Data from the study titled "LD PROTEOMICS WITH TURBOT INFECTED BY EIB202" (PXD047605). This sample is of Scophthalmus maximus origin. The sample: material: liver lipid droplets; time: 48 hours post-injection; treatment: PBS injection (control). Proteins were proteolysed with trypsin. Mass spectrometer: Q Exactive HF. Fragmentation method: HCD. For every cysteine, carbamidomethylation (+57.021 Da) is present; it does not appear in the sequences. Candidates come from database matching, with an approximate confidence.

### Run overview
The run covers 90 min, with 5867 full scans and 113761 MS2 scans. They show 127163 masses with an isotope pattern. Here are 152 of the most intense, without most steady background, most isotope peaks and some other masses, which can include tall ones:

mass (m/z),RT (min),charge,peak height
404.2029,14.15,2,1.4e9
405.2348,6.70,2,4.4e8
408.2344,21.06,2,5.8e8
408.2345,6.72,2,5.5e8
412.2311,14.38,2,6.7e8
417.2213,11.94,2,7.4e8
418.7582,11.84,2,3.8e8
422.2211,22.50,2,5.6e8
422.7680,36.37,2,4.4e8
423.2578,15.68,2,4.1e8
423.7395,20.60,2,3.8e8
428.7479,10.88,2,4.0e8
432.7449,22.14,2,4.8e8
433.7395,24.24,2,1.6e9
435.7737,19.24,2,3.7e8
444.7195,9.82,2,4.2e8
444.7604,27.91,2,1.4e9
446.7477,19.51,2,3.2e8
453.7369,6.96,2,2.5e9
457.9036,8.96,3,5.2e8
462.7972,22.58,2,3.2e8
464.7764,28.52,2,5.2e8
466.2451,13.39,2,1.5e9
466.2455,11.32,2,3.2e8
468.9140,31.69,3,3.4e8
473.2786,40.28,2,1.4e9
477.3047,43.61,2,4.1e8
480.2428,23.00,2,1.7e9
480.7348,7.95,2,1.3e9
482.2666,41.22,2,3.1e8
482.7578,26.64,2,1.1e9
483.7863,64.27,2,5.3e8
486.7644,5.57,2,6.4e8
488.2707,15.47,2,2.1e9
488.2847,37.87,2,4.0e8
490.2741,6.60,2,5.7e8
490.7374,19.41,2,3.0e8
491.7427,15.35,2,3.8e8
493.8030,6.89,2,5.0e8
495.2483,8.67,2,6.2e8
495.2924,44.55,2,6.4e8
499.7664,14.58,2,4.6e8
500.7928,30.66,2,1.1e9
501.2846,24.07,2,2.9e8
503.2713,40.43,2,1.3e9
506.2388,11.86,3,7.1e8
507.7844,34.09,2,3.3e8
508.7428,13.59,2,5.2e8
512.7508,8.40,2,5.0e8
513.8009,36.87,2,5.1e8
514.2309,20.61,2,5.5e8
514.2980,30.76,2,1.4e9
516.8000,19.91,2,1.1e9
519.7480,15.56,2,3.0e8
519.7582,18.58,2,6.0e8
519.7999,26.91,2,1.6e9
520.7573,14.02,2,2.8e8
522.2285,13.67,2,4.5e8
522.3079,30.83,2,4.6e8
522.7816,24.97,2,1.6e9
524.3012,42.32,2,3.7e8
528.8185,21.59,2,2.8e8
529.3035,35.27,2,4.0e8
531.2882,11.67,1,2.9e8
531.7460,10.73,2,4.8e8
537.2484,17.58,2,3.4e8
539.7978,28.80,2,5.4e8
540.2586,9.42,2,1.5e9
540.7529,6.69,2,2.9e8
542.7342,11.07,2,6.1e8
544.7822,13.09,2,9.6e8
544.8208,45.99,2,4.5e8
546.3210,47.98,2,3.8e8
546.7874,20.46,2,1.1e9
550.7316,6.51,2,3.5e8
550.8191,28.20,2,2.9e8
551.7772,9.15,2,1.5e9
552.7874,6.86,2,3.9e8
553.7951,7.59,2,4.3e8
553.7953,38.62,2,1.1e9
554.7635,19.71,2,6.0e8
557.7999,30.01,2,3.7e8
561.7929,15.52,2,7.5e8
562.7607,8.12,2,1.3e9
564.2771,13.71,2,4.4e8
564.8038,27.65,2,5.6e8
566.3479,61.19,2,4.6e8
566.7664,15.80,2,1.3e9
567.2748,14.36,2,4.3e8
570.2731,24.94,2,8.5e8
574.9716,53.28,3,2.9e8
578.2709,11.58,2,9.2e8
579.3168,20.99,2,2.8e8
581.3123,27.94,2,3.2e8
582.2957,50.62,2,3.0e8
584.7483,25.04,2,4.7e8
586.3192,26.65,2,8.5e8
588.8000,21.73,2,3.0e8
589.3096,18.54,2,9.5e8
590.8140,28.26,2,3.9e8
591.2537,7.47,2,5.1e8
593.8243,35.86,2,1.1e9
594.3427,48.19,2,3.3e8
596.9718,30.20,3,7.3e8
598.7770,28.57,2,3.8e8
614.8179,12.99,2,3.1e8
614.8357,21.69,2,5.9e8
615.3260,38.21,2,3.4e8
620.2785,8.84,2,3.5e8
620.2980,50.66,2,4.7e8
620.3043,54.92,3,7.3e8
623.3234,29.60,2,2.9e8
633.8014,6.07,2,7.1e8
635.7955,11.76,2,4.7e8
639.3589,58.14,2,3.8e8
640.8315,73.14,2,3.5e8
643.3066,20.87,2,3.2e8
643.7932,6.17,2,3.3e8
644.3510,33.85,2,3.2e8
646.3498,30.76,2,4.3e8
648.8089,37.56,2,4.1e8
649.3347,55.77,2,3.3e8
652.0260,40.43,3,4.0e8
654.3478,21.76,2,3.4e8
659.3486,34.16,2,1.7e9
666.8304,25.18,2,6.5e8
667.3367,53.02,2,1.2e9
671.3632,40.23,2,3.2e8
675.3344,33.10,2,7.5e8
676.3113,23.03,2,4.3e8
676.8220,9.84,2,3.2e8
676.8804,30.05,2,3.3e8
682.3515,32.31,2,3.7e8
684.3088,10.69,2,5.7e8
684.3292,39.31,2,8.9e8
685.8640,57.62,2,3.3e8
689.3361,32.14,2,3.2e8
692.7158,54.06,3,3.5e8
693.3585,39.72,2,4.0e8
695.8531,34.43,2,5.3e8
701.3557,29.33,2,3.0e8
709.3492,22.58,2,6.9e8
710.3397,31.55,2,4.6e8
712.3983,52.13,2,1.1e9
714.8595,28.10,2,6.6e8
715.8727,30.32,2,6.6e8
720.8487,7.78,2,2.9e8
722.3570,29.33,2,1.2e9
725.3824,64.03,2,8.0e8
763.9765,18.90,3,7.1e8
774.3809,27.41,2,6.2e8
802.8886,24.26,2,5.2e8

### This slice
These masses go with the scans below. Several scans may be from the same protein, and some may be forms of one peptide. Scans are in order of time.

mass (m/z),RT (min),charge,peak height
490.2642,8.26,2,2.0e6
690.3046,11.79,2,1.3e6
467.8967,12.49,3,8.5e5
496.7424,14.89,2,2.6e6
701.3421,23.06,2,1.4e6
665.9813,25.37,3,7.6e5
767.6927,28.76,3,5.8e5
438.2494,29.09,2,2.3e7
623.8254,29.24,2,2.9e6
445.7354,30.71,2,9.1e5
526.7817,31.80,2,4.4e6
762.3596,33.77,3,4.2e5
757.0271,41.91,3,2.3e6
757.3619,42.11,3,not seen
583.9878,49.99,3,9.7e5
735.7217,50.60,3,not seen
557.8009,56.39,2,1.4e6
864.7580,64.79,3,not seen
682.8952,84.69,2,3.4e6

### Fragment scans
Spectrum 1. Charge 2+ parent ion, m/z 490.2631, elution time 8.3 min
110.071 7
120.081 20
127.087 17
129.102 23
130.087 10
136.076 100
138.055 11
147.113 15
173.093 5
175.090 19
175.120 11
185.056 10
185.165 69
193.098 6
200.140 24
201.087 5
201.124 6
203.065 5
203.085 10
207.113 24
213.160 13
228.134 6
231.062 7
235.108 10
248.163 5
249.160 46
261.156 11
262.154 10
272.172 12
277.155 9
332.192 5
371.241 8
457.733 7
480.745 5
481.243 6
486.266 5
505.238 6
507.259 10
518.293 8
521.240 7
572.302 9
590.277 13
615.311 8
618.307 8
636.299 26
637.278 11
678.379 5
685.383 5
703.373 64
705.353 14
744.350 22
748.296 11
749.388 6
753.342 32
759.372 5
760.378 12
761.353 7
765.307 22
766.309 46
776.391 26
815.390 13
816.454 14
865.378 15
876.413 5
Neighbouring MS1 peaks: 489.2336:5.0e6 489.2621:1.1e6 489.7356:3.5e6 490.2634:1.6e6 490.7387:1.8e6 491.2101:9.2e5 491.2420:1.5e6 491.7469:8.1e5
Likeliest peptide: YLGQSVNAK (prob. 80%)
From: AAA+ ATPase domain-containing protein (F2P81_006385, A0A6A4T2Z9), if the peptide is right
Fragment matches:
110.071 7 ?
120.081 20 ?
127.087 17 ?
129.102 23 y1-H2O+
130.087 10 y1-NH3+
136.076 100 Imm-Y
138.055 11 ?
147.113 15 y1+
173.093 5 ?
175.090 19 ?
175.120 11 ?
185.056 10 ?
185.165 69 ?
193.098 6 ?
200.140 24 y2-H2O+
201.087 5 ?
201.124 6 y2-NH3+
203.065 5 ?
203.085 10 ?
207.113 24 ?
213.160 13 ?
228.134 6 ?
231.062 7 ?
235.108 10 ?
248.163 5 ?
249.160 46 a2+
261.156 11 ?
262.154 10 ?
272.172 12 ?
277.155 9 b2+
332.192 5 y3+
371.241 8 ?
457.733 7 ?
480.745 5 ?
481.243 6 ?
486.266 5 ?
505.238 6 ?
507.259 10 ?
518.293 8 y5+
521.240 7 ?
572.302 9 ?
590.277 13 ?
615.311 8 ?
618.307 8 ?
636.299 26 ?
637.278 11 ?
678.379 5 ?
685.383 5 ?
703.373 64 y7+
705.353 14 ?
744.350 22 ?
748.296 11 ?
749.388 6 ?
753.342 32 ?
759.372 5 ?
760.378 12 ?
761.353 7 ?
765.307 22 ?
766.309 46 ?
776.391 26 ?
815.390 13 ?
816.454 14 y8+
865.378 15 ?
876.413 5 ?

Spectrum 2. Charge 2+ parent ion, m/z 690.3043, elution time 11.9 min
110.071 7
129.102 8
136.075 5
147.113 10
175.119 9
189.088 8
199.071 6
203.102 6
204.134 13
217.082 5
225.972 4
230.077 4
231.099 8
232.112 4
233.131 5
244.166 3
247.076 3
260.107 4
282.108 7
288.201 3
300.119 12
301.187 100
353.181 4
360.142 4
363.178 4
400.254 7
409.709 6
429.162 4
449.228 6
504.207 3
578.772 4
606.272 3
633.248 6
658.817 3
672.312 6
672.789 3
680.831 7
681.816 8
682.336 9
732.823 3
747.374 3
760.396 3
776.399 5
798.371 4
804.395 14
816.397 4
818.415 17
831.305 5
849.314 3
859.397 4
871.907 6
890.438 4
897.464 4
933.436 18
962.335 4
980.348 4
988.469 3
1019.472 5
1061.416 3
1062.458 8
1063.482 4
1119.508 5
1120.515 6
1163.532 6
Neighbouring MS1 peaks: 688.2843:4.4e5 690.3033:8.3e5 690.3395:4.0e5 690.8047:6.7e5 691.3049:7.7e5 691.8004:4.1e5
Likeliest peptide: DTTEEGSEMVPGK (prob. 99%)
From: Phosphatase and actin regulator 4 (SMAX5B_011948, A0A2U9AYZ2)
Fragment matches:
110.071 7 ?
129.102 8 y1-H2O+
136.075 5 ?
147.113 10 y1+
175.119 9 ?
189.088 8 a2+
199.071 6 b2-H2O+
203.102 6 internal TT
204.134 13 y2+
217.082 5 b2+
225.972 4 ?
230.077 4 ?
231.099 8 internal TE
232.112 4 ?
233.131 5 ?
244.166 3 ?
247.076 3 ?
260.107 4 ?
282.108 7 ?
288.201 3 ?
300.119 12 b3-H2O+
301.187 100 y3+
353.181 4 ?
360.142 4 internal TEE
363.178 4 ?
400.254 7 y4+
409.709 6 ?
429.162 4 b4-H2O+
449.228 6 ?
504.207 3 ?
578.772 4 ?
606.272 3 ?
633.248 6 b6+
658.817 3 ?
672.312 6 ?
672.789 3 ?
680.831 7 ?
681.816 8 ?
682.336 9 ?
732.823 3 ?
747.374 3 y7+
760.396 3 ?
776.399 5 ?
798.371 4 ?
804.395 14 y8+
816.397 4 ?
818.415 17 ?
831.305 5 b8-H2O+
849.314 3 b8+
859.397 4 ?
871.907 6 ?
890.438 4 ?
897.464 4 ?
933.436 18 y9+
962.335 4 b9-H2O+
980.348 4 b9+
988.469 3 ?
1019.472 5 ?
1061.416 3 b10-H2O+
1062.458 8 y10+
1063.482 4 ?
1119.508 5 ?
1120.515 6 ?
1163.532 6 y11+

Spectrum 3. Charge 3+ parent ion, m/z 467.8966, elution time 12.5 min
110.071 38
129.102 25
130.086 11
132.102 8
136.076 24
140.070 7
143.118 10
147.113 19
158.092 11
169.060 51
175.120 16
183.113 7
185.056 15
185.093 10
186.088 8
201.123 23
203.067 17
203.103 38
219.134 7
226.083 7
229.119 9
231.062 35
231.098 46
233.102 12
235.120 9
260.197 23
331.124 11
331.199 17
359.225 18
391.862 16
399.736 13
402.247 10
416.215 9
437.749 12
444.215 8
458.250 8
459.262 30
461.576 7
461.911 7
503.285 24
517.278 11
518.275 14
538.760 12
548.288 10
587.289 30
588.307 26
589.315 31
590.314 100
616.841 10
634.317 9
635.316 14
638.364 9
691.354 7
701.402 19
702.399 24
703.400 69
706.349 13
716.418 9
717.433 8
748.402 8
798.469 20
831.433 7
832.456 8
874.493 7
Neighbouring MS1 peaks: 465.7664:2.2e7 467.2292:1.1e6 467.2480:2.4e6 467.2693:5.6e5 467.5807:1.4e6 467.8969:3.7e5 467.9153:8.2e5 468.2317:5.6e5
Likeliest peptide: LDPNMDKDNLAR (prob. 90%)
From: AAA+ ATPase domain-containing protein (F2P81_006385, A0A6A4T2Z9)
Fragment matches:
110.071 38 ?
129.102 25 ?
130.086 11 ?
132.102 8 ?
136.076 24 ?
140.070 7 ?
143.118 10 ?
147.113 19 ?
158.092 11 y1-NH3+
169.060 51 ?
175.120 16 y1+
183.113 7 ?
185.056 15 ?
185.093 10 ?
186.088 8 ?
201.123 23 a2+
203.067 17 ?
203.103 38 ?
219.134 7 ?
226.083 7 ?
229.119 9 b2+
231.062 35 ?
231.098 46 ?
233.102 12 ?
235.120 9 ?
260.197 23 ?
331.124 11 ?
331.199 17 ?
359.225 18 ?
391.862 16 y10+++
399.736 13 ?
402.247 10 ?
416.215 9 y7++
437.749 12 ?
444.215 8 ?
458.250 8 ?
459.262 30 ?
461.576 7 ?
461.911 7 ?
503.285 24 ?
517.278 11 ?
518.275 14 ?
538.760 12 y9++
548.288 10 ?
587.289 30 y10++
588.307 26 y5+
589.315 31 ?
590.314 100 ?
616.841 10 ?
634.317 9 ?
635.316 14 ?
638.364 9 ?
691.354 7 ?
701.402 19 ?
702.399 24 ?
703.400 69 ?
706.349 13 ?
716.418 9 y6+
717.433 8 ?
748.402 8 ?
798.469 20 ?
831.433 7 y7+
832.456 8 ?
874.493 7 ?

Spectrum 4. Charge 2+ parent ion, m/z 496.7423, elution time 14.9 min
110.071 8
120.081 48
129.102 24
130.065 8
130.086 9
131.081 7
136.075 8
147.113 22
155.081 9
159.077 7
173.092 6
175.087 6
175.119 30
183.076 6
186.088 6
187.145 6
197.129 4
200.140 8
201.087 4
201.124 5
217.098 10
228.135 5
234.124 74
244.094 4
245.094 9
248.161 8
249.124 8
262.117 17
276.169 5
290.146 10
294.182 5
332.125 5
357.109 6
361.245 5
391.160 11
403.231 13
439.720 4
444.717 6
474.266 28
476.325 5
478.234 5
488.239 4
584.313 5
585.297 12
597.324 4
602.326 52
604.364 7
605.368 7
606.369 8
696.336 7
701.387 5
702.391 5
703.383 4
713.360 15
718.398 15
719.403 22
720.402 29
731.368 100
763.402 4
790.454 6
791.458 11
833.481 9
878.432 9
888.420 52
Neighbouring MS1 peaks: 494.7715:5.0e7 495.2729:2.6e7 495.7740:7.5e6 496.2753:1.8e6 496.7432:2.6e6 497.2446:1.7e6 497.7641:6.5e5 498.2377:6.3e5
Likeliest peptide: NFEQAIDR (prob. 99%)
From: AAA+ ATPase domain-containing protein (F2P81_006385, A0A6A4T2Z9)
Fragment matches:
110.071 8 ?
120.081 48 Imm-F
129.102 24 ?
130.065 8 ?
130.086 9 ?
131.081 7 ?
136.075 8 ?
147.113 22 ?
155.081 9 ?
159.077 7 ?
173.092 6 ?
175.087 6 ?
175.119 30 y1+
183.076 6 ?
186.088 6 ?
187.145 6 ?
197.129 4 ?
200.140 8 ?
201.087 4 ?
201.124 5 ?
217.098 10 ?
228.135 5 ?
234.124 74 a2+
244.094 4 ?
245.094 9 b2-NH3+
248.161 8 ?
249.124 8 ?
262.117 17 b2+
276.169 5 ?
290.146 10 y2+
294.182 5 ?
332.125 5 ?
357.109 6 ?
361.245 5 ?
391.160 11 b3+
403.231 13 y3+
439.720 4 y7++
444.717 6 ?
474.266 28 y4+
476.325 5 ?
478.234 5 ?
488.239 4 ?
584.313 5 y5-H2O+
585.297 12 y5-NH3+
597.324 4 ?
602.326 52 y5+
604.364 7 ?
605.368 7 ?
606.369 8 ?
696.336 7 ?
701.387 5 ?
702.391 5 ?
703.383 4 ?
713.360 15 y6-H2O+
718.398 15 ?
719.403 22 ?
720.402 29 ?
731.368 100 y6+
763.402 4 ?
790.454 6 ?
791.458 11 ?
833.481 9 ?
878.432 9 y7+
888.420 52 ?

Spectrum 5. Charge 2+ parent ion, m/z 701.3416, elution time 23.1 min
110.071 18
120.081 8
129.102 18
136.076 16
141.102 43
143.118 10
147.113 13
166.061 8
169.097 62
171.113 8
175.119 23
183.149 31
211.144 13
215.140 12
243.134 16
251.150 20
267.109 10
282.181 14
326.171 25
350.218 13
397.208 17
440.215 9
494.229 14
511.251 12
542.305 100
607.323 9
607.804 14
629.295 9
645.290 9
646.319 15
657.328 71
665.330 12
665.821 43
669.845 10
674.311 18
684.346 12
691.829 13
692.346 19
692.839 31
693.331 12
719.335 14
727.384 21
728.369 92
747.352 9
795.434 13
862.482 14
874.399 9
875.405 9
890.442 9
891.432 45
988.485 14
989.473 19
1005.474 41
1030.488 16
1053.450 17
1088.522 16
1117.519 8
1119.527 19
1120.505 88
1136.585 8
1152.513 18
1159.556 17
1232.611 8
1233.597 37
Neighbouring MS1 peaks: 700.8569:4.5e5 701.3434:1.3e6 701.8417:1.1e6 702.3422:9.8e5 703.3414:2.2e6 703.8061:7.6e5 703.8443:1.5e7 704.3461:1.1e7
Likeliest peptide: LDPNMDKDNLAR (prob. 90%)
From: AAA+ ATPase domain-containing protein (F2P81_006385, A0A6A4T2Z9)
Fragment matches:
110.071 18 ?
120.081 8 ?
129.102 18 ?
136.076 16 ?
141.102 43 ?
143.118 10 ?
147.113 13 ?
166.061 8 ?
169.097 62 ?
171.113 8 ?
175.119 23 y1+
183.149 31 ?
211.144 13 ?
215.140 12 ?
243.134 16 ?
251.150 20 ?
267.109 10 ?
282.181 14 ?
326.171 25 b3+
350.218 13 ?
397.208 17 ?
440.215 9 b4+
494.229 14 ?
511.251 12 ?
542.305 100 ?
607.323 9 ?
607.804 14 ?
629.295 9 ?
645.290 9 ?
646.319 15 ?
657.328 71 ?
665.330 12 ?
665.821 43 ?
669.845 10 ?
674.311 18 ?
684.346 12 ?
691.829 13 ?
692.346 19 prec-H2O++
692.839 31 prec-NH3++
693.331 12 ?
719.335 14 ?
727.384 21 ?
728.369 92 ?
747.352 9 ?
795.434 13 ?
862.482 14 ?
874.399 9 ?
875.405 9 ?
890.442 9 ?
891.432 45 ?
988.485 14 ?
989.473 19 ?
1005.474 41 ?
1030.488 16 ?
1053.450 17 ?
1088.522 16 ?
1117.519 8 ?
1119.527 19 ?
1120.505 88 ?
1136.585 8 ?
1152.513 18 ?
1159.556 17 ?
1232.611 8 ?
1233.597 37 ?

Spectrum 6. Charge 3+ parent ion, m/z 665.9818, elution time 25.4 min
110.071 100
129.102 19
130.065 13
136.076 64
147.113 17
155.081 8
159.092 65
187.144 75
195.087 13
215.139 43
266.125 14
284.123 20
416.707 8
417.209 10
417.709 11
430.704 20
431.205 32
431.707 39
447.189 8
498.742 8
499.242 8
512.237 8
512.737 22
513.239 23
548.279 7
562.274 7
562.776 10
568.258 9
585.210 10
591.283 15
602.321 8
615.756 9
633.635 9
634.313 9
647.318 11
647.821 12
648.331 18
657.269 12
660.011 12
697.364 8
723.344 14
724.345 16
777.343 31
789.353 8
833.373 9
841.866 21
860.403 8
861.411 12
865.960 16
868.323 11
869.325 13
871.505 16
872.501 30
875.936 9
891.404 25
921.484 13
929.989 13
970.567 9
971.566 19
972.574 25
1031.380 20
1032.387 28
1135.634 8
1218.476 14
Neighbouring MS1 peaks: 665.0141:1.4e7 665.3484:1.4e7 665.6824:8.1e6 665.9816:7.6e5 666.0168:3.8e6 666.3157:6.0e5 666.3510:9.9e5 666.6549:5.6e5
Likeliest peptide: TLVESSSLCSHQVFCNK (prob. 90%)
From: Glutathione hydrolase (SMAX5B_003654, A0A2U9CF47)
Fragment matches:
110.071 100 Imm-H
129.102 19 y1-H2O+
130.065 13 ?
136.076 64 ?
147.113 17 y1+
155.081 8 ?
159.092 65 ?
187.144 75 a2+
195.087 13 ?
215.139 43 b2+
266.125 14 ?
284.123 20 ?
416.707 8 ?
417.209 10 ?
417.709 11 ?
430.704 20 ?
431.205 32 ?
431.707 39 ?
447.189 8 ?
498.742 8 ?
499.242 8 ?
512.237 8 ?
512.737 22 ?
513.239 23 ?
548.279 7 ?
562.274 7 ?
562.776 10 ?
568.258 9 y4+
585.210 10 ?
591.283 15 ?
602.321 8 ?
615.756 9 ?
633.635 9 ?
634.313 9 ?
647.318 11 ?
647.821 12 ?
648.331 18 ?
657.269 12 ?
660.011 12 ?
697.364 8 ?
723.344 14 ?
724.345 16 ?
777.343 31 y13++
789.353 8 ?
833.373 9 ?
841.866 21 y14++
860.403 8 ?
861.411 12 ?
865.960 16 ?
868.323 11 ?
869.325 13 ?
871.505 16 ?
872.501 30 ?
875.936 9 ?
891.404 25 y15++
921.484 13 ?
929.989 13 ?
970.567 9 ?
971.566 19 ?
972.574 25 ?
1031.380 20 ?
1032.387 28 ?
1135.634 8 ?
1218.476 14 ?
Probably mixed in: HQTQIDHYVGLVNNQVK (3+, m/z 665.01): 266.125: b2+; 723.344: b6+; 860.403: b7+; 871.505: y8+; 970.567: y9+

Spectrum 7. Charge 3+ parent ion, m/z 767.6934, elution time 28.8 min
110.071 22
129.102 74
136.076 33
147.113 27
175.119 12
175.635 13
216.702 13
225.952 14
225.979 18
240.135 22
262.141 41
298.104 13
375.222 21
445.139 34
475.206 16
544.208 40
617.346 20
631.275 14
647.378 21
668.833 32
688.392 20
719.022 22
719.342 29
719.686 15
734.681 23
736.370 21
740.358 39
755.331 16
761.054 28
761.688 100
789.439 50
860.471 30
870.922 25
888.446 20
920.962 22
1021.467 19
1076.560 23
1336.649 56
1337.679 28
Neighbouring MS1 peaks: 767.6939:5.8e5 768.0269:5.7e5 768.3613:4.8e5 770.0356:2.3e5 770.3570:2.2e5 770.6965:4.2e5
Likeliest peptide: QGEM(ox)VM(ox)EKPYSEATAELIDK (prob. 99%)
From: AAA+ ATPase domain-containing protein (F2P81_006385, A0A6A4T2Z9)
Fragment matches:
110.071 22 ?
129.102 74 y1-H2O+
136.076 33 Imm-Y
147.113 27 y1+
175.119 12 ?
175.635 13 ?
216.702 13 ?
225.952 14 ?
225.979 18 ?
240.135 22 ?
262.141 41 y2+
298.104 13 b3-NH3+
375.222 21 y3+
445.139 34 b4-NH3+
475.206 16 ?
544.208 40 b5-NH3+
617.346 20 y5+
631.275 14 ?
647.378 21 ?
668.833 32 y12++
688.392 20 y6+
719.022 22 ?
719.342 29 ?
719.686 15 ?
734.681 23 ?
736.370 21 ?
740.358 39 ?
755.331 16 ?
761.054 28 ?
761.688 100 prec-H2O+++
789.439 50 y7+
860.471 30 y8+
870.922 25 y15++
888.446 20 ?
920.962 22 ?
1021.467 19 ?
1076.560 23 y10+
1336.649 56 y12+
1337.679 28 ?

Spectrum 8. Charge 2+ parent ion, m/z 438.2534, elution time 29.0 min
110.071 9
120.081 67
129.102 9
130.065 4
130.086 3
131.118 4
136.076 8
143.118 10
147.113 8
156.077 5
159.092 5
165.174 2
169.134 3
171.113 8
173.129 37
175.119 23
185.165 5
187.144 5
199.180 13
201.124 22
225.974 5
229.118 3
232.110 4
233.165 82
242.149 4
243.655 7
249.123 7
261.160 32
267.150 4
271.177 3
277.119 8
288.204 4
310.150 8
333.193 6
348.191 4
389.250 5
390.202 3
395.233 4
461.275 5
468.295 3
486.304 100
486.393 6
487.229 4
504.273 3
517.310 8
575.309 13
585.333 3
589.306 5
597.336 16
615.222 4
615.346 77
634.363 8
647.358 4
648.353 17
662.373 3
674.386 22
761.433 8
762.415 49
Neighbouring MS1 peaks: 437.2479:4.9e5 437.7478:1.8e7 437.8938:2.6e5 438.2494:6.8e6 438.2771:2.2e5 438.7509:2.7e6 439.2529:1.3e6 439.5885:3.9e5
Likeliest peptide: LFEPTIR (prob. 85%); or FLEPTLR (prob. 5%)
The evidence is split between these peptides.
From: Glutathione hydrolase (SMAX5B_003654, A0A2U9CF47)
Fragment matches, assuming the first:
110.071 9 ?
120.081 67 Imm-F
129.102 9 ?
130.065 4 ?
130.086 3 ?
131.118 4 ?
136.076 8 ?
143.118 10 ?
147.113 8 ?
156.077 5 ?
159.092 5 ?
165.174 2 ?
169.134 3 ?
171.113 8 ?
173.129 37 ?
175.119 23 y1+
185.165 5 ?
187.144 5 ?
199.180 13 ?
201.124 22 ?
225.974 5 ?
229.118 3 ?
232.110 4 ?
233.165 82 a2+
242.149 4 ?
243.655 7 y4++
249.123 7 internal FE-CO
261.160 32 b2+
267.150 4 ?
271.177 3 y2-NH3+
277.119 8 internal FE
288.204 4 y2+
310.150 8 ?
333.193 6 ?
348.191 4 ?
389.250 5 y3+
390.202 3 b3+
395.233 4 ?
461.275 5 ?
468.295 3 y4-H2O+
486.304 100 y4+
486.393 6 ?
487.229 4 ?
504.273 3 ?
517.310 8 ?
575.309 13 ?
585.333 3 ?
589.306 5 ?
597.336 16 y5-H2O+
615.222 4 ?
615.346 77 y5+
634.363 8 ?
647.358 4 ?
648.353 17 ?
662.373 3 ?
674.386 22 ?
761.433 8 ?
762.415 49 y6+

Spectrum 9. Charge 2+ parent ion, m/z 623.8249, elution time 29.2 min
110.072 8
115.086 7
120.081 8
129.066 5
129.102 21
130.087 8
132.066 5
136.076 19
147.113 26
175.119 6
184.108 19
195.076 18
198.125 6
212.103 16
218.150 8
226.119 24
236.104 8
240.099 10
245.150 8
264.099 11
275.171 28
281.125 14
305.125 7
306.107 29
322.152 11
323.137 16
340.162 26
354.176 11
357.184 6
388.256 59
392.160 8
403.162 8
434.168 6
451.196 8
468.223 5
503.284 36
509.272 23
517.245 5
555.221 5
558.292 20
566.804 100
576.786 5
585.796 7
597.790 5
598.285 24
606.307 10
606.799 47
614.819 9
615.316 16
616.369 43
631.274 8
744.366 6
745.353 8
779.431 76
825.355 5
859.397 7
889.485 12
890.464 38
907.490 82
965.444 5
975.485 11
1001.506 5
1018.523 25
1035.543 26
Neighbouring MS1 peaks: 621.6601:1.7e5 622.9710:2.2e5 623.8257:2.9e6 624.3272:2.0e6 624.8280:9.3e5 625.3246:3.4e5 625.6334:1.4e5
Likeliest peptide: NPQQYLDLGAK (prob. 99%)
From: AAA+ ATPase domain-containing protein (F2P81_006385, A0A6A4T2Z9)
Fragment matches:
110.072 8 ?
115.086 7 ?
120.081 8 ?
129.066 5 internal GA
129.102 21 y1-H2O+
130.087 8 y1-NH3+
132.066 5 ?
136.076 19 Imm-Y
147.113 26 y1+
175.119 6 ?
184.108 19 a2+
195.076 18 b2-NH3+
198.125 6 internal PQ-CO
212.103 16 b2+
218.150 8 y2+
226.119 24 internal PQ
236.104 8 ?
240.099 10 ?
245.150 8 ?
264.099 11 ?
275.171 28 y3+
281.125 14 ?
305.125 7 ?
306.107 29 ?
322.152 11 b3-H2O+
323.137 16 b3-NH3+
340.162 26 b3+
354.176 11 internal PQQ
357.184 6 ?
388.256 59 y4+
392.160 8 ?
403.162 8 ?
434.168 6 ?
451.196 8 b4-NH3+
468.223 5 b4+
503.284 36 y5+
509.272 23 y9-H2O++
517.245 5 internal PQQY
555.221 5 ?
558.292 20 y10-NH3++
566.804 100 y10++
576.786 5 ?
585.796 7 ?
597.790 5 ?
598.285 24 ?
606.307 10 ?
606.799 47 ?
614.819 9 prec-H2O++
615.316 16 prec-NH3++
616.369 43 y6+
631.274 8 ?
744.366 6 b6+
745.353 8 internal PQQYLD
779.431 76 y7+
825.355 5 ?
859.397 7 b7+
889.485 12 y8-H2O+
890.464 38 y8-NH3+
907.490 82 y8+
965.444 5 ?
975.485 11 ?
1001.506 5 ?
1018.523 25 y9-NH3+
1035.543 26 y9+

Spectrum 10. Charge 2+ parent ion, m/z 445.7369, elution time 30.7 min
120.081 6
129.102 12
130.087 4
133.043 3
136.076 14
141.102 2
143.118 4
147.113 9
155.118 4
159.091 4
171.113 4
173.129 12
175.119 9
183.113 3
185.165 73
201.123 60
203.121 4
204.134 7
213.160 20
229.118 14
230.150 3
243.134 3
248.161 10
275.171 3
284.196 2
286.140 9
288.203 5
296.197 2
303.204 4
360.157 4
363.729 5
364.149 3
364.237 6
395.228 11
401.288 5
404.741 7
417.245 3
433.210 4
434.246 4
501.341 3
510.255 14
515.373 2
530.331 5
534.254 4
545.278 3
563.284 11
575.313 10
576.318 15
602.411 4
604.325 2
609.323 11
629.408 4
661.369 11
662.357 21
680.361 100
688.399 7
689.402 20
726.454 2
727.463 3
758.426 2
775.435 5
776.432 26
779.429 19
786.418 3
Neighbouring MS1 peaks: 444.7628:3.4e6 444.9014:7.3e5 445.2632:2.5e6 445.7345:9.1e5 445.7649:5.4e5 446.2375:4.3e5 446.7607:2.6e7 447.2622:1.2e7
Likeliest peptide: DLVEMVGK (prob. 99%)
From: AAA+ ATPase domain-containing protein (F2P81_006385, A0A6A4T2Z9)
Fragment matches:
120.081 6 ?
129.102 12 y1-H2O+
130.087 4 y1-NH3+
133.043 3 ?
136.076 14 ?
141.102 2 ?
143.118 4 ?
147.113 9 y1+
155.118 4 ?
159.091 4 ?
171.113 4 ?
173.129 12 ?
175.119 9 ?
183.113 3 ?
185.165 73 ?
201.123 60 a2+
203.121 4 ?
204.134 7 y2+
213.160 20 ?
229.118 14 b2+
230.150 3 ?
243.134 3 ?
248.161 10 ?
275.171 3 ?
284.196 2 ?
286.140 9 ?
288.203 5 ?
296.197 2 ?
303.204 4 y3+
360.157 4 internal VEM
363.729 5 ?
364.149 3 ?
364.237 6 ?
395.228 11 ?
401.288 5 ?
404.741 7 ?
417.245 3 ?
433.210 4 ?
434.246 4 y4+
501.341 3 ?
510.255 14 ?
515.373 2 ?
530.331 5 ?
534.254 4 ?
545.278 3 y5-H2O+
563.284 11 y5+
575.313 10 ?
576.318 15 ?
602.411 4 ?
604.325 2 ?
609.323 11 ?
629.408 4 ?
661.369 11 ?
662.357 21 y6+
680.361 100 ?
688.399 7 ?
689.402 20 ?
726.454 2 ?
727.463 3 ?
758.426 2 ?
775.435 5 y7+
776.432 26 ?
779.429 19 ?
786.418 3 ?

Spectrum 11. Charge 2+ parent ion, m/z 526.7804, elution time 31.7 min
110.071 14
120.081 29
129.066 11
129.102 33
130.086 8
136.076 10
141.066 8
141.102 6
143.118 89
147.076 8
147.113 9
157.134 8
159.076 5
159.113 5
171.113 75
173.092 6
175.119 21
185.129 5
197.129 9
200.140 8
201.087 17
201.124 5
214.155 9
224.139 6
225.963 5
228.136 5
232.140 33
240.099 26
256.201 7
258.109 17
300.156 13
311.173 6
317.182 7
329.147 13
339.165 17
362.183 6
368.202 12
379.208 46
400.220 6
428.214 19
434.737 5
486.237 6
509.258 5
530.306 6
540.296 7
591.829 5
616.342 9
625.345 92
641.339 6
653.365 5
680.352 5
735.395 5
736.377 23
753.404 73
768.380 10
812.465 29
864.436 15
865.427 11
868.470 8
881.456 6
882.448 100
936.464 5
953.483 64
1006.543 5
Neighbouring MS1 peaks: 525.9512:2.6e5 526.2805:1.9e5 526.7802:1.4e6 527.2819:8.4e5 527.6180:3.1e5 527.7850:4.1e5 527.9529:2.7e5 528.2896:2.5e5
Likeliest peptide: VAEQVFFGR (prob. 99%)
From: AAA+ ATPase domain-containing protein (F2P81_006385, A0A6A4T2Z9)
Fragment matches:
110.071 14 ?
120.081 29 Imm-F
129.066 11 ?
129.102 33 ?
130.086 8 ?
136.076 10 ?
141.066 8 ?
141.102 6 ?
143.118 89 a2+
147.076 8 ?
147.113 9 ?
157.134 8 ?
159.076 5 ?
159.113 5 ?
171.113 75 b2+
173.092 6 internal AE-CO
175.119 21 y1+
185.129 5 ?
197.129 9 ?
200.140 8 internal QV-CO
201.087 17 internal AE
201.124 5 ?
214.155 9 ?
224.139 6 ?
225.963 5 ?
228.136 5 internal QV
232.140 33 y2+
240.099 26 internal EQ-H2O
256.201 7 ?
258.109 17 internal EQ
300.156 13 b3+
311.173 6 ?
317.182 7 ?
329.147 13 internal AEQ
339.165 17 ?
362.183 6 y3-NH3+
368.202 12 ?
379.208 46 y3+
400.220 6 a4+
428.214 19 b4+
434.737 5 ?
486.237 6 ?
509.258 5 ?
530.306 6 ?
540.296 7 ?
591.829 5 ?
616.342 9 ?
625.345 92 y5+
641.339 6 ?
653.365 5 ?
680.352 5 ?
735.395 5 ?
736.377 23 y6-NH3+
753.404 73 y6+
768.380 10 ?
812.465 29 ?
864.436 15 y7-H2O+
865.427 11 y7-NH3+
868.470 8 ?
881.456 6 ?
882.448 100 y7+
936.464 5 y8-NH3+
953.483 64 y8+
1006.543 5 ?

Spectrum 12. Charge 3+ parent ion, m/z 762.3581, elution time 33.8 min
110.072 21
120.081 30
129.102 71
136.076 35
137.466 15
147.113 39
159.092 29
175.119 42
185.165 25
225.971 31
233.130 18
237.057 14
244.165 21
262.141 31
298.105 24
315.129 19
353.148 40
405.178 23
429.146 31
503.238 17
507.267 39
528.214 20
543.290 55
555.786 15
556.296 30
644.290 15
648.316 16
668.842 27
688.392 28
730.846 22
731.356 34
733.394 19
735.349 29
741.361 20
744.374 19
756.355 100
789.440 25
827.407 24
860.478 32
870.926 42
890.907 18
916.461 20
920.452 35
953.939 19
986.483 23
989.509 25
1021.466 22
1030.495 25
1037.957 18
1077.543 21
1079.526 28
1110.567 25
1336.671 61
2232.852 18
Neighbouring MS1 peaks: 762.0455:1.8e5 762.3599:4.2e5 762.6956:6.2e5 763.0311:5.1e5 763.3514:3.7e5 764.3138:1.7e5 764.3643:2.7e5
Compared with scan 7, the neutral mass is about 16.01 Da lighter. Recurring here: scan 7's y1+, y2+, y6+, y7+, y8+, y12+, y12++ and y15++.
Likeliest peptide: QGEMVM(ox)EKPYSEATAELIDK (prob. 99%)
From: AAA+ ATPase domain-containing protein (F2P81_006385, A0A6A4T2Z9)
Fragment matches:
110.072 21 ?
120.081 30 ?
129.102 71 y1-H2O+
136.076 35 Imm-Y
137.466 15 ?
147.113 39 y1+
159.092 29 ?
175.119 42 ?
185.165 25 ?
225.971 31 ?
233.130 18 ?
237.057 14 ?
244.165 21 ?
262.141 31 y2+
298.105 24 b3-NH3+
315.129 19 b3+
353.148 40 ?
405.178 23 ?
429.146 31 b4-NH3+
503.238 17 ?
507.267 39 ?
528.214 20 b5-NH3+
543.290 55 ?
555.786 15 ?
556.296 30 ?
644.290 15 ?
648.316 16 ?
668.842 27 y12++
688.392 28 y6+
730.846 22 ?
731.356 34 ?
733.394 19 ?
735.349 29 ?
741.361 20 ?
744.374 19 ?
756.355 100 prec-H2O+++
789.440 25 y7+
827.407 24 ?
860.478 32 y8+
870.926 42 y15++
890.907 18 ?
916.461 20 ?
920.452 35 ?
953.939 19 ?
986.483 23 ?
989.509 25 ?
1021.466 22 ?
1030.495 25 ?
1037.957 18 ?
1077.543 21 ?
1079.526 28 ?
1110.567 25 ?
1336.671 61 y12+
2232.852 18 ?

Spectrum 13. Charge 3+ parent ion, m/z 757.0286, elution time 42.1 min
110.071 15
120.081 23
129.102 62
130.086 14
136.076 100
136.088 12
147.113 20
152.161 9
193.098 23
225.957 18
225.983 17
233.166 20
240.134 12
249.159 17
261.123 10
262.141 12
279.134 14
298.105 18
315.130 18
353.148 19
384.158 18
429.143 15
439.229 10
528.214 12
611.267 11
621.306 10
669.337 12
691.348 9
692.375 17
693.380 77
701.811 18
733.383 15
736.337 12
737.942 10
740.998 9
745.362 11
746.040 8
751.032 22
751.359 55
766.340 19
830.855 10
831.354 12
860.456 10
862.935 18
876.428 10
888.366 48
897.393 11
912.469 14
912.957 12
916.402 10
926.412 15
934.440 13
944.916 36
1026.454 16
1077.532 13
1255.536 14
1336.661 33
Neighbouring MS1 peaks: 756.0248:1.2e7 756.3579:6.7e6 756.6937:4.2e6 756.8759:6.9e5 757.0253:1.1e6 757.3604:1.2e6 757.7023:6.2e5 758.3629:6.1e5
Against scan 12, this peptide measures about 15.99 Da lighter. Recurring here: that scan's b3+, y1+, y2+ and y12+. Shifted by that mass, divided by the ion's charge: scan 12's y15++ to 862.935.
Likeliest peptide: QGEMVMEKPYSEATAELIDK (prob. 90%)
From: AAA+ ATPase domain-containing protein (F2P81_006385, A0A6A4T2Z9)
Fragment matches:
110.071 15 ?
120.081 23 ?
129.102 62 y1-H2O+
130.086 14 y1-NH3+
136.076 100 Imm-Y
136.088 12 ?
147.113 20 y1+
152.161 9 ?
193.098 23 ?
225.957 18 ?
225.983 17 ?
233.166 20 ?
240.134 12 ?
249.159 17 ?
261.123 10 ?
262.141 12 y2+
279.134 14 ?
298.105 18 b3-NH3+
315.130 18 b3+
353.148 19 ?
384.158 18 ?
429.143 15 b4-NH3+
439.229 10 ?
528.214 12 b5-NH3+
611.267 11 ?
621.306 10 ?
669.337 12 ?
691.348 9 ?
692.375 17 ?
693.380 77 ?
701.811 18 ?
733.383 15 ?
736.337 12 ?
737.942 10 ?
740.998 9 ?
745.362 11 ?
746.040 8 ?
751.032 22 prec-H2O+++
751.359 55 prec-NH3+++
766.340 19 ?
830.855 10 ?
831.354 12 ?
860.456 10 y8+
862.935 18 y15++
876.428 10 ?
888.366 48 ?
897.393 11 ?
912.469 14 y16++
912.957 12 ?
916.402 10 b8-NH3+
926.412 15 ?
934.440 13 ?
944.916 36 ?
1026.454 16 ?
1077.532 13 ?
1255.536 14 ?
1336.661 33 y12+

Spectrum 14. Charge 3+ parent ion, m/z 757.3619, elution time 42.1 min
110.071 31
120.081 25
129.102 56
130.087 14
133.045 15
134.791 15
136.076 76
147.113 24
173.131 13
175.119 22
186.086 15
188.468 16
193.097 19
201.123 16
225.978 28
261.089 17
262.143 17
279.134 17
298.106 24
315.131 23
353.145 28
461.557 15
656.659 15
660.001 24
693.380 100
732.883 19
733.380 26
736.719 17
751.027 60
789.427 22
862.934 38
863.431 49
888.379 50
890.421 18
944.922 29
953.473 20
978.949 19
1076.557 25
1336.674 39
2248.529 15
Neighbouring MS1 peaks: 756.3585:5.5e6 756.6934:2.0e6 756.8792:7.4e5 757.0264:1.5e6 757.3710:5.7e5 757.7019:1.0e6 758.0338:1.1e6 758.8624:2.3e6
Likeliest peptide: QGEMVMEKPYSEATAELIDK with an M+1 precursor (prob. 90%)
From: AAA+ ATPase domain-containing protein (F2P81_006385, A0A6A4T2Z9)
Fragment matches:
110.071 31 ?
120.081 25 ?
129.102 56 y1-H2O+
130.087 14 y1-NH3+
133.045 15 ?
134.791 15 ?
136.076 76 Imm-Y
147.113 24 y1+
173.131 13 ?
175.119 22 ?
186.086 15 b2+
188.468 16 ?
193.097 19 ?
201.123 16 ?
225.978 28 ?
261.089 17 ?
262.143 17 y2+
279.134 17 ?
298.106 24 b3-NH3+
315.131 23 b3+
353.145 28 ?
461.557 15 ?
656.659 15 ?
660.001 24 ?
693.380 100 ?
732.883 19 y13++
733.380 26 y13++ M+1
736.719 17 ?
751.027 60 prec-H2O+++
789.427 22 y7+
862.934 38 y15++
863.431 49 y15++ M+1
888.379 50 ?
890.421 18 ?
944.922 29 ?
953.473 20 ?
978.949 19 ?
1076.557 25 y10+
1336.674 39 y12+
2248.529 15 ?

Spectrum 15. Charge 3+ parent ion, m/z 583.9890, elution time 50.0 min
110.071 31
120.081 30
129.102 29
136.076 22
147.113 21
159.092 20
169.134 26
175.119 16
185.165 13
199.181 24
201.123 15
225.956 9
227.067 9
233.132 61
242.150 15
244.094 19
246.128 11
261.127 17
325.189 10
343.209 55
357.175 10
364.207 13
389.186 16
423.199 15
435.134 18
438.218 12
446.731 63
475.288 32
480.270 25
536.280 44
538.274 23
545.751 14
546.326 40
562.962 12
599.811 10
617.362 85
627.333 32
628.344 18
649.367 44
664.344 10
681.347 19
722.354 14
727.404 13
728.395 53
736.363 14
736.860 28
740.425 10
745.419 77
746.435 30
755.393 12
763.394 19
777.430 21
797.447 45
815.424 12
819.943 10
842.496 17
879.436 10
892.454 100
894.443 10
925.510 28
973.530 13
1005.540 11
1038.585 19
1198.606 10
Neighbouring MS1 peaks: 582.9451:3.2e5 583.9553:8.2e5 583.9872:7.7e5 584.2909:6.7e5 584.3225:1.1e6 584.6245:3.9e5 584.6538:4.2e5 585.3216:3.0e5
Likeliest peptide: IGHDLIQDIQAAGGTLK (prob. 99%)
From: Glutathione hydrolase (SMAX5B_003654, A0A2U9CF47)
Fragment matches:
110.071 31 Imm-H
120.081 30 ?
129.102 29 y1-H2O+
136.076 22 ?
147.113 21 y1+
159.092 20 ?
169.134 26 ?
175.119 16 ?
185.165 13 ?
199.181 24 ?
201.123 15 y4-NH3++
225.956 9 ?
227.067 9 ?
233.132 61 ?
242.150 15 internal IQ
244.094 19 internal QD
246.128 11 ?
261.127 17 ?
325.189 10 b6++
343.209 55 ?
357.175 10 internal IQD
364.207 13 y8-H2O++
389.186 16 ?
423.199 15 b4+
435.134 18 ?
438.218 12 b8-NH3++
446.731 63 b8++
475.288 32 y5+
480.270 25 ?
536.280 44 b5+
538.274 23 ?
545.751 14 ?
546.326 40 y6+
562.962 12 ?
599.811 10 ?
617.362 85 y7+
627.333 32 ?
628.344 18 ?
649.367 44 b6+
664.344 10 ?
681.347 19 ?
722.354 14 ?
727.404 13 y8-H2O+
728.395 53 y8-NH3+
736.363 14 ?
736.860 28 ?
740.425 10 ?
745.419 77 y8+
746.435 30 ?
755.393 12 ?
763.394 19 ?
777.430 21 b7+
797.447 45 ?
815.424 12 ?
819.943 10 ?
842.496 17 ?
879.436 10 ?
892.454 100 b8+
894.443 10 ?
925.510 28 ?
973.530 13 y10+
1005.540 11 b9+
1038.585 19 ?
1198.606 10 ?

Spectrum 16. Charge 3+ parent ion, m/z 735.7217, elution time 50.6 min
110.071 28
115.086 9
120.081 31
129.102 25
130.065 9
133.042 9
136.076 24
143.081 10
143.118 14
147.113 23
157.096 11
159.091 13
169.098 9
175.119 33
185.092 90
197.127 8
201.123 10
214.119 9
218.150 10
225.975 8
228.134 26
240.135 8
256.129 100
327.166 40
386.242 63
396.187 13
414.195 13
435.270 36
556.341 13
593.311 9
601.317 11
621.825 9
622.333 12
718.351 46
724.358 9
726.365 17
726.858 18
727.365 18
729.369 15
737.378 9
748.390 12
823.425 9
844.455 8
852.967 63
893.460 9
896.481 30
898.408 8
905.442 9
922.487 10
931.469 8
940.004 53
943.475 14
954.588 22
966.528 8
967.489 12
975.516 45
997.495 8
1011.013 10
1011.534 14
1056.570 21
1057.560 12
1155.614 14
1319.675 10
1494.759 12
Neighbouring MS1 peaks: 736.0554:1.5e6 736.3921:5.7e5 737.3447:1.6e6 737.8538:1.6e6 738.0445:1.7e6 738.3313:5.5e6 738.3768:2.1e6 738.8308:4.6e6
Likeliest peptide: (ac)-AAAASSPLTTHVLNTGDGIPAAK (prob. 99%)
From: AAA+ ATPase domain-containing protein (F2P81_006385, A0A6A4T2Z9)
Fragment matches:
110.071 28 Imm-H
115.086 9 internal AA-CO
120.081 31 ?
129.102 25 y1-H2O+
130.065 9 ?
133.042 9 ?
136.076 24 ?
143.081 10 internal AA
143.118 14 ?
147.113 23 y1+
157.096 11 a2+
159.091 13 ?
169.098 9 internal PA
175.119 33 ?
185.092 90 b2+
197.127 8 ?
201.123 10 y2-NH3+
214.119 9 internal AAA
218.150 10 y2+
225.975 8 ?
228.134 26 a3+
240.135 8 internal PAA
256.129 100 b3+
327.166 40 b4+
386.242 63 y4+
396.187 13 b5-H2O+
414.195 13 b5+
435.270 36 ?
556.341 13 y6+
593.311 9 ?
601.317 11 ?
621.825 9 ?
622.333 12 ?
718.351 46 ?
724.358 9 ?
726.365 17 ?
726.858 18 ?
727.365 18 ?
729.369 15 ?
737.378 9 ?
748.390 12 ?
823.425 9 ?
844.455 8 y17-NH3++
852.967 63 y17++
893.460 9 ?
896.481 30 y18++
898.408 8 ?
905.442 9 ?
922.487 10 ?
931.469 8 ?
940.004 53 y19++
943.475 14 y10+
954.588 22 ?
966.528 8 y20-H2O++
967.489 12 ?
975.516 45 y20++
997.495 8 ?
1011.013 10 ?
1011.534 14 ?
1056.570 21 y11+
1057.560 12 ?
1155.614 14 ?
1319.675 10 ?
1494.759 12 ?

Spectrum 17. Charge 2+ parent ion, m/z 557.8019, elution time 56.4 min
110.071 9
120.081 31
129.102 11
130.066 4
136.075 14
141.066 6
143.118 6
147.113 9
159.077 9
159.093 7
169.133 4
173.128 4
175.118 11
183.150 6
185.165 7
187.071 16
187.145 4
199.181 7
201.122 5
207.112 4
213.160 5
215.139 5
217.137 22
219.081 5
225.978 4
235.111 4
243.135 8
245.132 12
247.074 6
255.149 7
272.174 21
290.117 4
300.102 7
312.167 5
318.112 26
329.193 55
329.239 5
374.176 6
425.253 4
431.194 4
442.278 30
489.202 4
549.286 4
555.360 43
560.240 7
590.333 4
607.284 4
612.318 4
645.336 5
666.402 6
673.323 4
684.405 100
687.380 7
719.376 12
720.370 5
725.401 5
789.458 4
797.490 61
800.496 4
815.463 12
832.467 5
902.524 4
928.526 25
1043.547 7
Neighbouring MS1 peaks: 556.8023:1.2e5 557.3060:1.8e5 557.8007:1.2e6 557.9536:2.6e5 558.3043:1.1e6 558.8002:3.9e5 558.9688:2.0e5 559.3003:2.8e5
Likeliest peptide: ADMLELLGPR (prob. 99%)
From: AAA+ ATPase domain-containing protein (F2P81_006385, A0A6A4T2Z9)
Fragment matches:
110.071 9 ?
120.081 31 ?
129.102 11 ?
130.066 4 ?
136.075 14 ?
141.066 6 ?
143.118 6 ?
147.113 9 ?
159.077 9 a2+
159.093 7 ?
169.133 4 ?
173.128 4 ?
175.118 11 y1+
183.150 6 ?
185.165 7 ?
187.071 16 b2+
187.145 4 ?
199.181 7 ?
201.122 5 ?
207.112 4 ?
213.160 5 ?
215.139 5 internal LE-CO
217.137 22 internal ML-CO
219.081 5 internal DM-CO
225.978 4 ?
235.111 4 ?
243.135 8 internal LE
245.132 12 internal ML
247.074 6 internal DM
255.149 7 y2-NH3+
272.174 21 y2+
290.117 4 a3+
300.102 7 b3-H2O+
312.167 5 y3-NH3+
318.112 26 b3+
329.193 55 y3+
329.239 5 ?
374.176 6 internal MLE
425.253 4 y4-NH3+
431.194 4 b4+
442.278 30 y4+
489.202 4 internal DMLE
549.286 4 prec-NH3++
555.360 43 y5+
560.240 7 b5+
590.333 4 ?
607.284 4 ?
612.318 4 ?
645.336 5 ?
666.402 6 y6-H2O+
673.323 4 b6+
684.405 100 y6+
687.380 7 ?
719.376 12 ?
720.370 5 ?
725.401 5 ?
789.458 4 ?
797.490 61 y7+
800.496 4 ?
815.463 12 ?
832.467 5 ?
902.524 4 ?
928.526 25 y8+
1043.547 7 y9+

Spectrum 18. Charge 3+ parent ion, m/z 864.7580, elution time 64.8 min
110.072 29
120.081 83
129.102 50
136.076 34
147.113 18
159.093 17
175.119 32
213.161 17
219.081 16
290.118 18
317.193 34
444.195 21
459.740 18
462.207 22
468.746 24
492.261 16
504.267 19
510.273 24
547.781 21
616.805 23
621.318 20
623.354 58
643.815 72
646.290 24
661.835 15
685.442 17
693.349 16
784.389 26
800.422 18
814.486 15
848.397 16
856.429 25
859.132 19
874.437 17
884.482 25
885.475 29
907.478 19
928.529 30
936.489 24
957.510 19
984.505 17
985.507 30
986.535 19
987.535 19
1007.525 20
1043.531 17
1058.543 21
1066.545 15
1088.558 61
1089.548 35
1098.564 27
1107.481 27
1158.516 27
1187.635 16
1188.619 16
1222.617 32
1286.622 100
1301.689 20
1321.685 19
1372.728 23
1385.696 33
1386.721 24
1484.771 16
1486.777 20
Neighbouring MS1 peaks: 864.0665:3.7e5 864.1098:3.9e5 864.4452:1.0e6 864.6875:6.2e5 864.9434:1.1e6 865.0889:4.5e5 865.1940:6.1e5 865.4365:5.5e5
Likeliest peptide: M(ox)AAATPGFTGADIANVCNEAALIAAR (prob. 90%)
From: AAA+ ATPase domain-containing protein (F2P81_006385, A0A6A4T2Z9)
Fragment matches:
110.072 29 ?
120.081 83 Imm-F
129.102 50 ?
136.076 34 ?
147.113 18 ?
159.093 17 ?
175.119 32 y1+
213.161 17 ?
219.081 16 b2+
290.118 18 b3+
317.193 34 y3+
444.195 21 b5-H2O+
459.740 18 ?
462.207 22 b5+
468.746 24 ?
492.261 16 ?
504.267 19 ?
510.273 24 ?
547.781 21 ?
616.805 23 ?
621.318 20 ?
623.354 58 ?
643.815 72 ?
646.290 24 ?
661.835 15 ?
685.442 17 y7+
693.349 16 ?
784.389 26 ?
800.422 18 ?
814.486 15 y8+
848.397 16 ?
856.429 25 y17-NH3++
859.132 19 ?
874.437 17 ?
884.482 25 ?
885.475 29 ?
907.478 19 ?
928.529 30 y9+
936.489 24 ?
957.510 19 ?
984.505 17 ?
985.507 30 ?
986.535 19 ?
987.535 19 ?
1007.525 20 ?
1043.531 17 ?
1058.543 21 ?
1066.545 15 ?
1088.558 61 y10+
1089.548 35 ?
1098.564 27 ?
1107.481 27 b12+
1158.516 27 ?
1187.635 16 y11+
1188.619 16 ?
1222.617 32 ?
1286.622 100 ?
1301.689 20 y12+
1321.685 19 ?
1372.728 23 y13+
1385.696 33 ?
1386.721 24 ?
1484.771 16 ?
1486.777 20 ?
Probably mixed in: ASHTILPSEASSSAFSGNLLVVPM(ox)DGSHWVTIK (4+, m/z 864.44): 147.113: y1+; 510.273: b5+; 623.354: b6+; 936.489: b9+; 1007.525: b10+; 1286.622: y11+; 1385.696: y12+; 1484.771: y13+

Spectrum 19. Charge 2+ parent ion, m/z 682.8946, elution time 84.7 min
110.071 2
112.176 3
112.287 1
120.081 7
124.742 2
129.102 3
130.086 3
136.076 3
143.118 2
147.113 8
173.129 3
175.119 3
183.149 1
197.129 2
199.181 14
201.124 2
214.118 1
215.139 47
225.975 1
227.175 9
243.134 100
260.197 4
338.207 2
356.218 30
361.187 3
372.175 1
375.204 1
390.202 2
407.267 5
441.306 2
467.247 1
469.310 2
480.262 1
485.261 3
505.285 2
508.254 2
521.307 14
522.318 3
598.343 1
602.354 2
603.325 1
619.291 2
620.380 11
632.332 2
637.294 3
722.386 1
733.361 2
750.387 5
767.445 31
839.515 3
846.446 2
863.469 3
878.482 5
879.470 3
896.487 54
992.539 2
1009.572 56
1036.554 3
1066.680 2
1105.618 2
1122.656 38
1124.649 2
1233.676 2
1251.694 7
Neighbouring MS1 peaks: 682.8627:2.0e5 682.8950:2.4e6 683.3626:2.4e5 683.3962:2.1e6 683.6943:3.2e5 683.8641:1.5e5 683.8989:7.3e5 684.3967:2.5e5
Likeliest peptide: LEILEFVNFLK (prob. 99%)
From: AAA+ ATPase domain-containing protein (F2P81_006385, A0A6A4T2Z9)
Fragment matches:
110.071 2 ?
112.176 3 ?
112.287 1 ?
120.081 7 Imm-F
124.742 2 ?
129.102 3 y1-H2O+
130.086 3 y1-NH3+
136.076 3 ?
143.118 2 ?
147.113 8 y1+
173.129 3 ?
175.119 3 ?
183.149 1 ?
197.129 2 ?
199.181 14 internal IL-CO
201.124 2 ?
214.118 1 internal VN
215.139 47 a2+
225.975 1 ?
227.175 9 internal IL
243.134 100 b2+
260.197 4 y2+
338.207 2 b3-H2O+
356.218 30 b3+
361.187 3 internal FVN
372.175 1 ?
375.204 1 internal NFL
390.202 2 internal LEF
407.267 5 y3+
441.306 2 ?
467.247 1 ?
469.310 2 ?
480.262 1 ?
485.261 3 internal EILE
505.285 2 y8++
508.254 2 internal FVNF
521.307 14 y4+
522.318 3 ?
598.343 1 b5+
602.354 2 ?
603.325 1 ?
619.291 2 ?
620.380 11 y5+
632.332 2 ?
637.294 3 ?
722.386 1 ?
733.361 2 ?
750.387 5 ?
767.445 31 y6+
839.515 3 ?
846.446 2 ?
863.469 3 ?
878.482 5 y7-H2O+
879.470 3 ?
896.487 54 y7+
992.539 2 y8-NH3+
1009.572 56 y8+
1036.554 3 ?
1066.680 2 ?
1105.618 2 ?
1122.656 38 y9+
1124.649 2 ?
1233.676 2 ?
1251.694 7 y10+

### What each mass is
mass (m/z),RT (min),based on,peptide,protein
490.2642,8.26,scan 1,YLGQSVNAK (uncertain),"AAA+ ATPase domain-containing protein (A0A6A4T2Z9), if the peptide is right"
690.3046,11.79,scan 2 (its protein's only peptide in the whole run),DTTEEGSEMVPGK,Phosphatase and actin regulator 4 (A0A2U9AYZ2) (rests on one peptide)
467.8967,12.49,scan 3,LDPNMDKDNLAR,AAA+ ATPase domain-containing protein (A0A6A4T2Z9)
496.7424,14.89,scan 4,NFEQAIDR,AAA+ ATPase domain-containing protein (A0A6A4T2Z9)
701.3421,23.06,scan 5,LDPNMDKDNLAR,AAA+ ATPase domain-containing protein (A0A6A4T2Z9)
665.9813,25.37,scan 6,TLVESSSLCSHQVFCNK,Glutathione hydrolase (A0A2U9CF47)
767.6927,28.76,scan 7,QGEM(ox)VM(ox)EKPYSEATAELIDK,AAA+ ATPase domain-containing protein (A0A6A4T2Z9)
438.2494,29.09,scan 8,LFEPTIR,Glutathione hydrolase (A0A2U9CF47)
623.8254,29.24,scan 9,NPQQYLDLGAK,AAA+ ATPase domain-containing protein (A0A6A4T2Z9)
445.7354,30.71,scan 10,DLVEMVGK,AAA+ ATPase domain-containing protein (A0A6A4T2Z9)
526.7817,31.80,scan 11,VAEQVFFGR,AAA+ ATPase domain-containing protein (A0A6A4T2Z9)
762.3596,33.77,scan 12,QGEMVM(ox)EKPYSEATAELIDK,AAA+ ATPase domain-containing protein (A0A6A4T2Z9)
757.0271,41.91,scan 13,QGEMVMEKPYSEATAELIDK,AAA+ ATPase domain-containing protein (A0A6A4T2Z9)
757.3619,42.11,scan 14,QGEMVMEKPYSEATAELIDK with an M+1 precursor,AAA+ ATPase domain-containing protein (A0A6A4T2Z9)
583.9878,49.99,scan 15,IGHDLIQDIQAAGGTLK,Glutathione hydrolase (A0A2U9CF47)
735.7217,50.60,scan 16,(ac)-AAAASSPLTTHVLNTGDGIPAAK,AAA+ ATPase domain-containing protein (A0A6A4T2Z9)
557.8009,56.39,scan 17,ADMLELLGPR,AAA+ ATPase domain-containing protein (A0A6A4T2Z9)
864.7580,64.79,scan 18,M(ox)AAATPGFTGADIANVCNEAALIAAR,AAA+ ATPase domain-containing protein (A0A6A4T2Z9)
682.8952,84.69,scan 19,LEILEFVNFLK,AAA+ ATPase domain-containing protein (A0A6A4T2Z9)

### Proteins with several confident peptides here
- Scans 3, 4, 5, 7, 9, 10, 11, 12, 13, 14, 16, 17, 18 and 19: 10 peptides of AAA+ ATPase domain-containing protein (F2P81_006385, A0A6A4T2Z9). These scans cover residues 2-24, 305-326, 483-494, 496-521, 531-538, 620-628, 667-686, 708-715 and 726-735 of its 787 residues. Scan 1 may belong here too.
- Scans 6, 8 and 15: 3 peptides of Glutathione hydrolase (SMAX5B_003654, A0A2U9CF47). These scans cover residues 161-167, 190-206 and 242-258 of its 560 residues.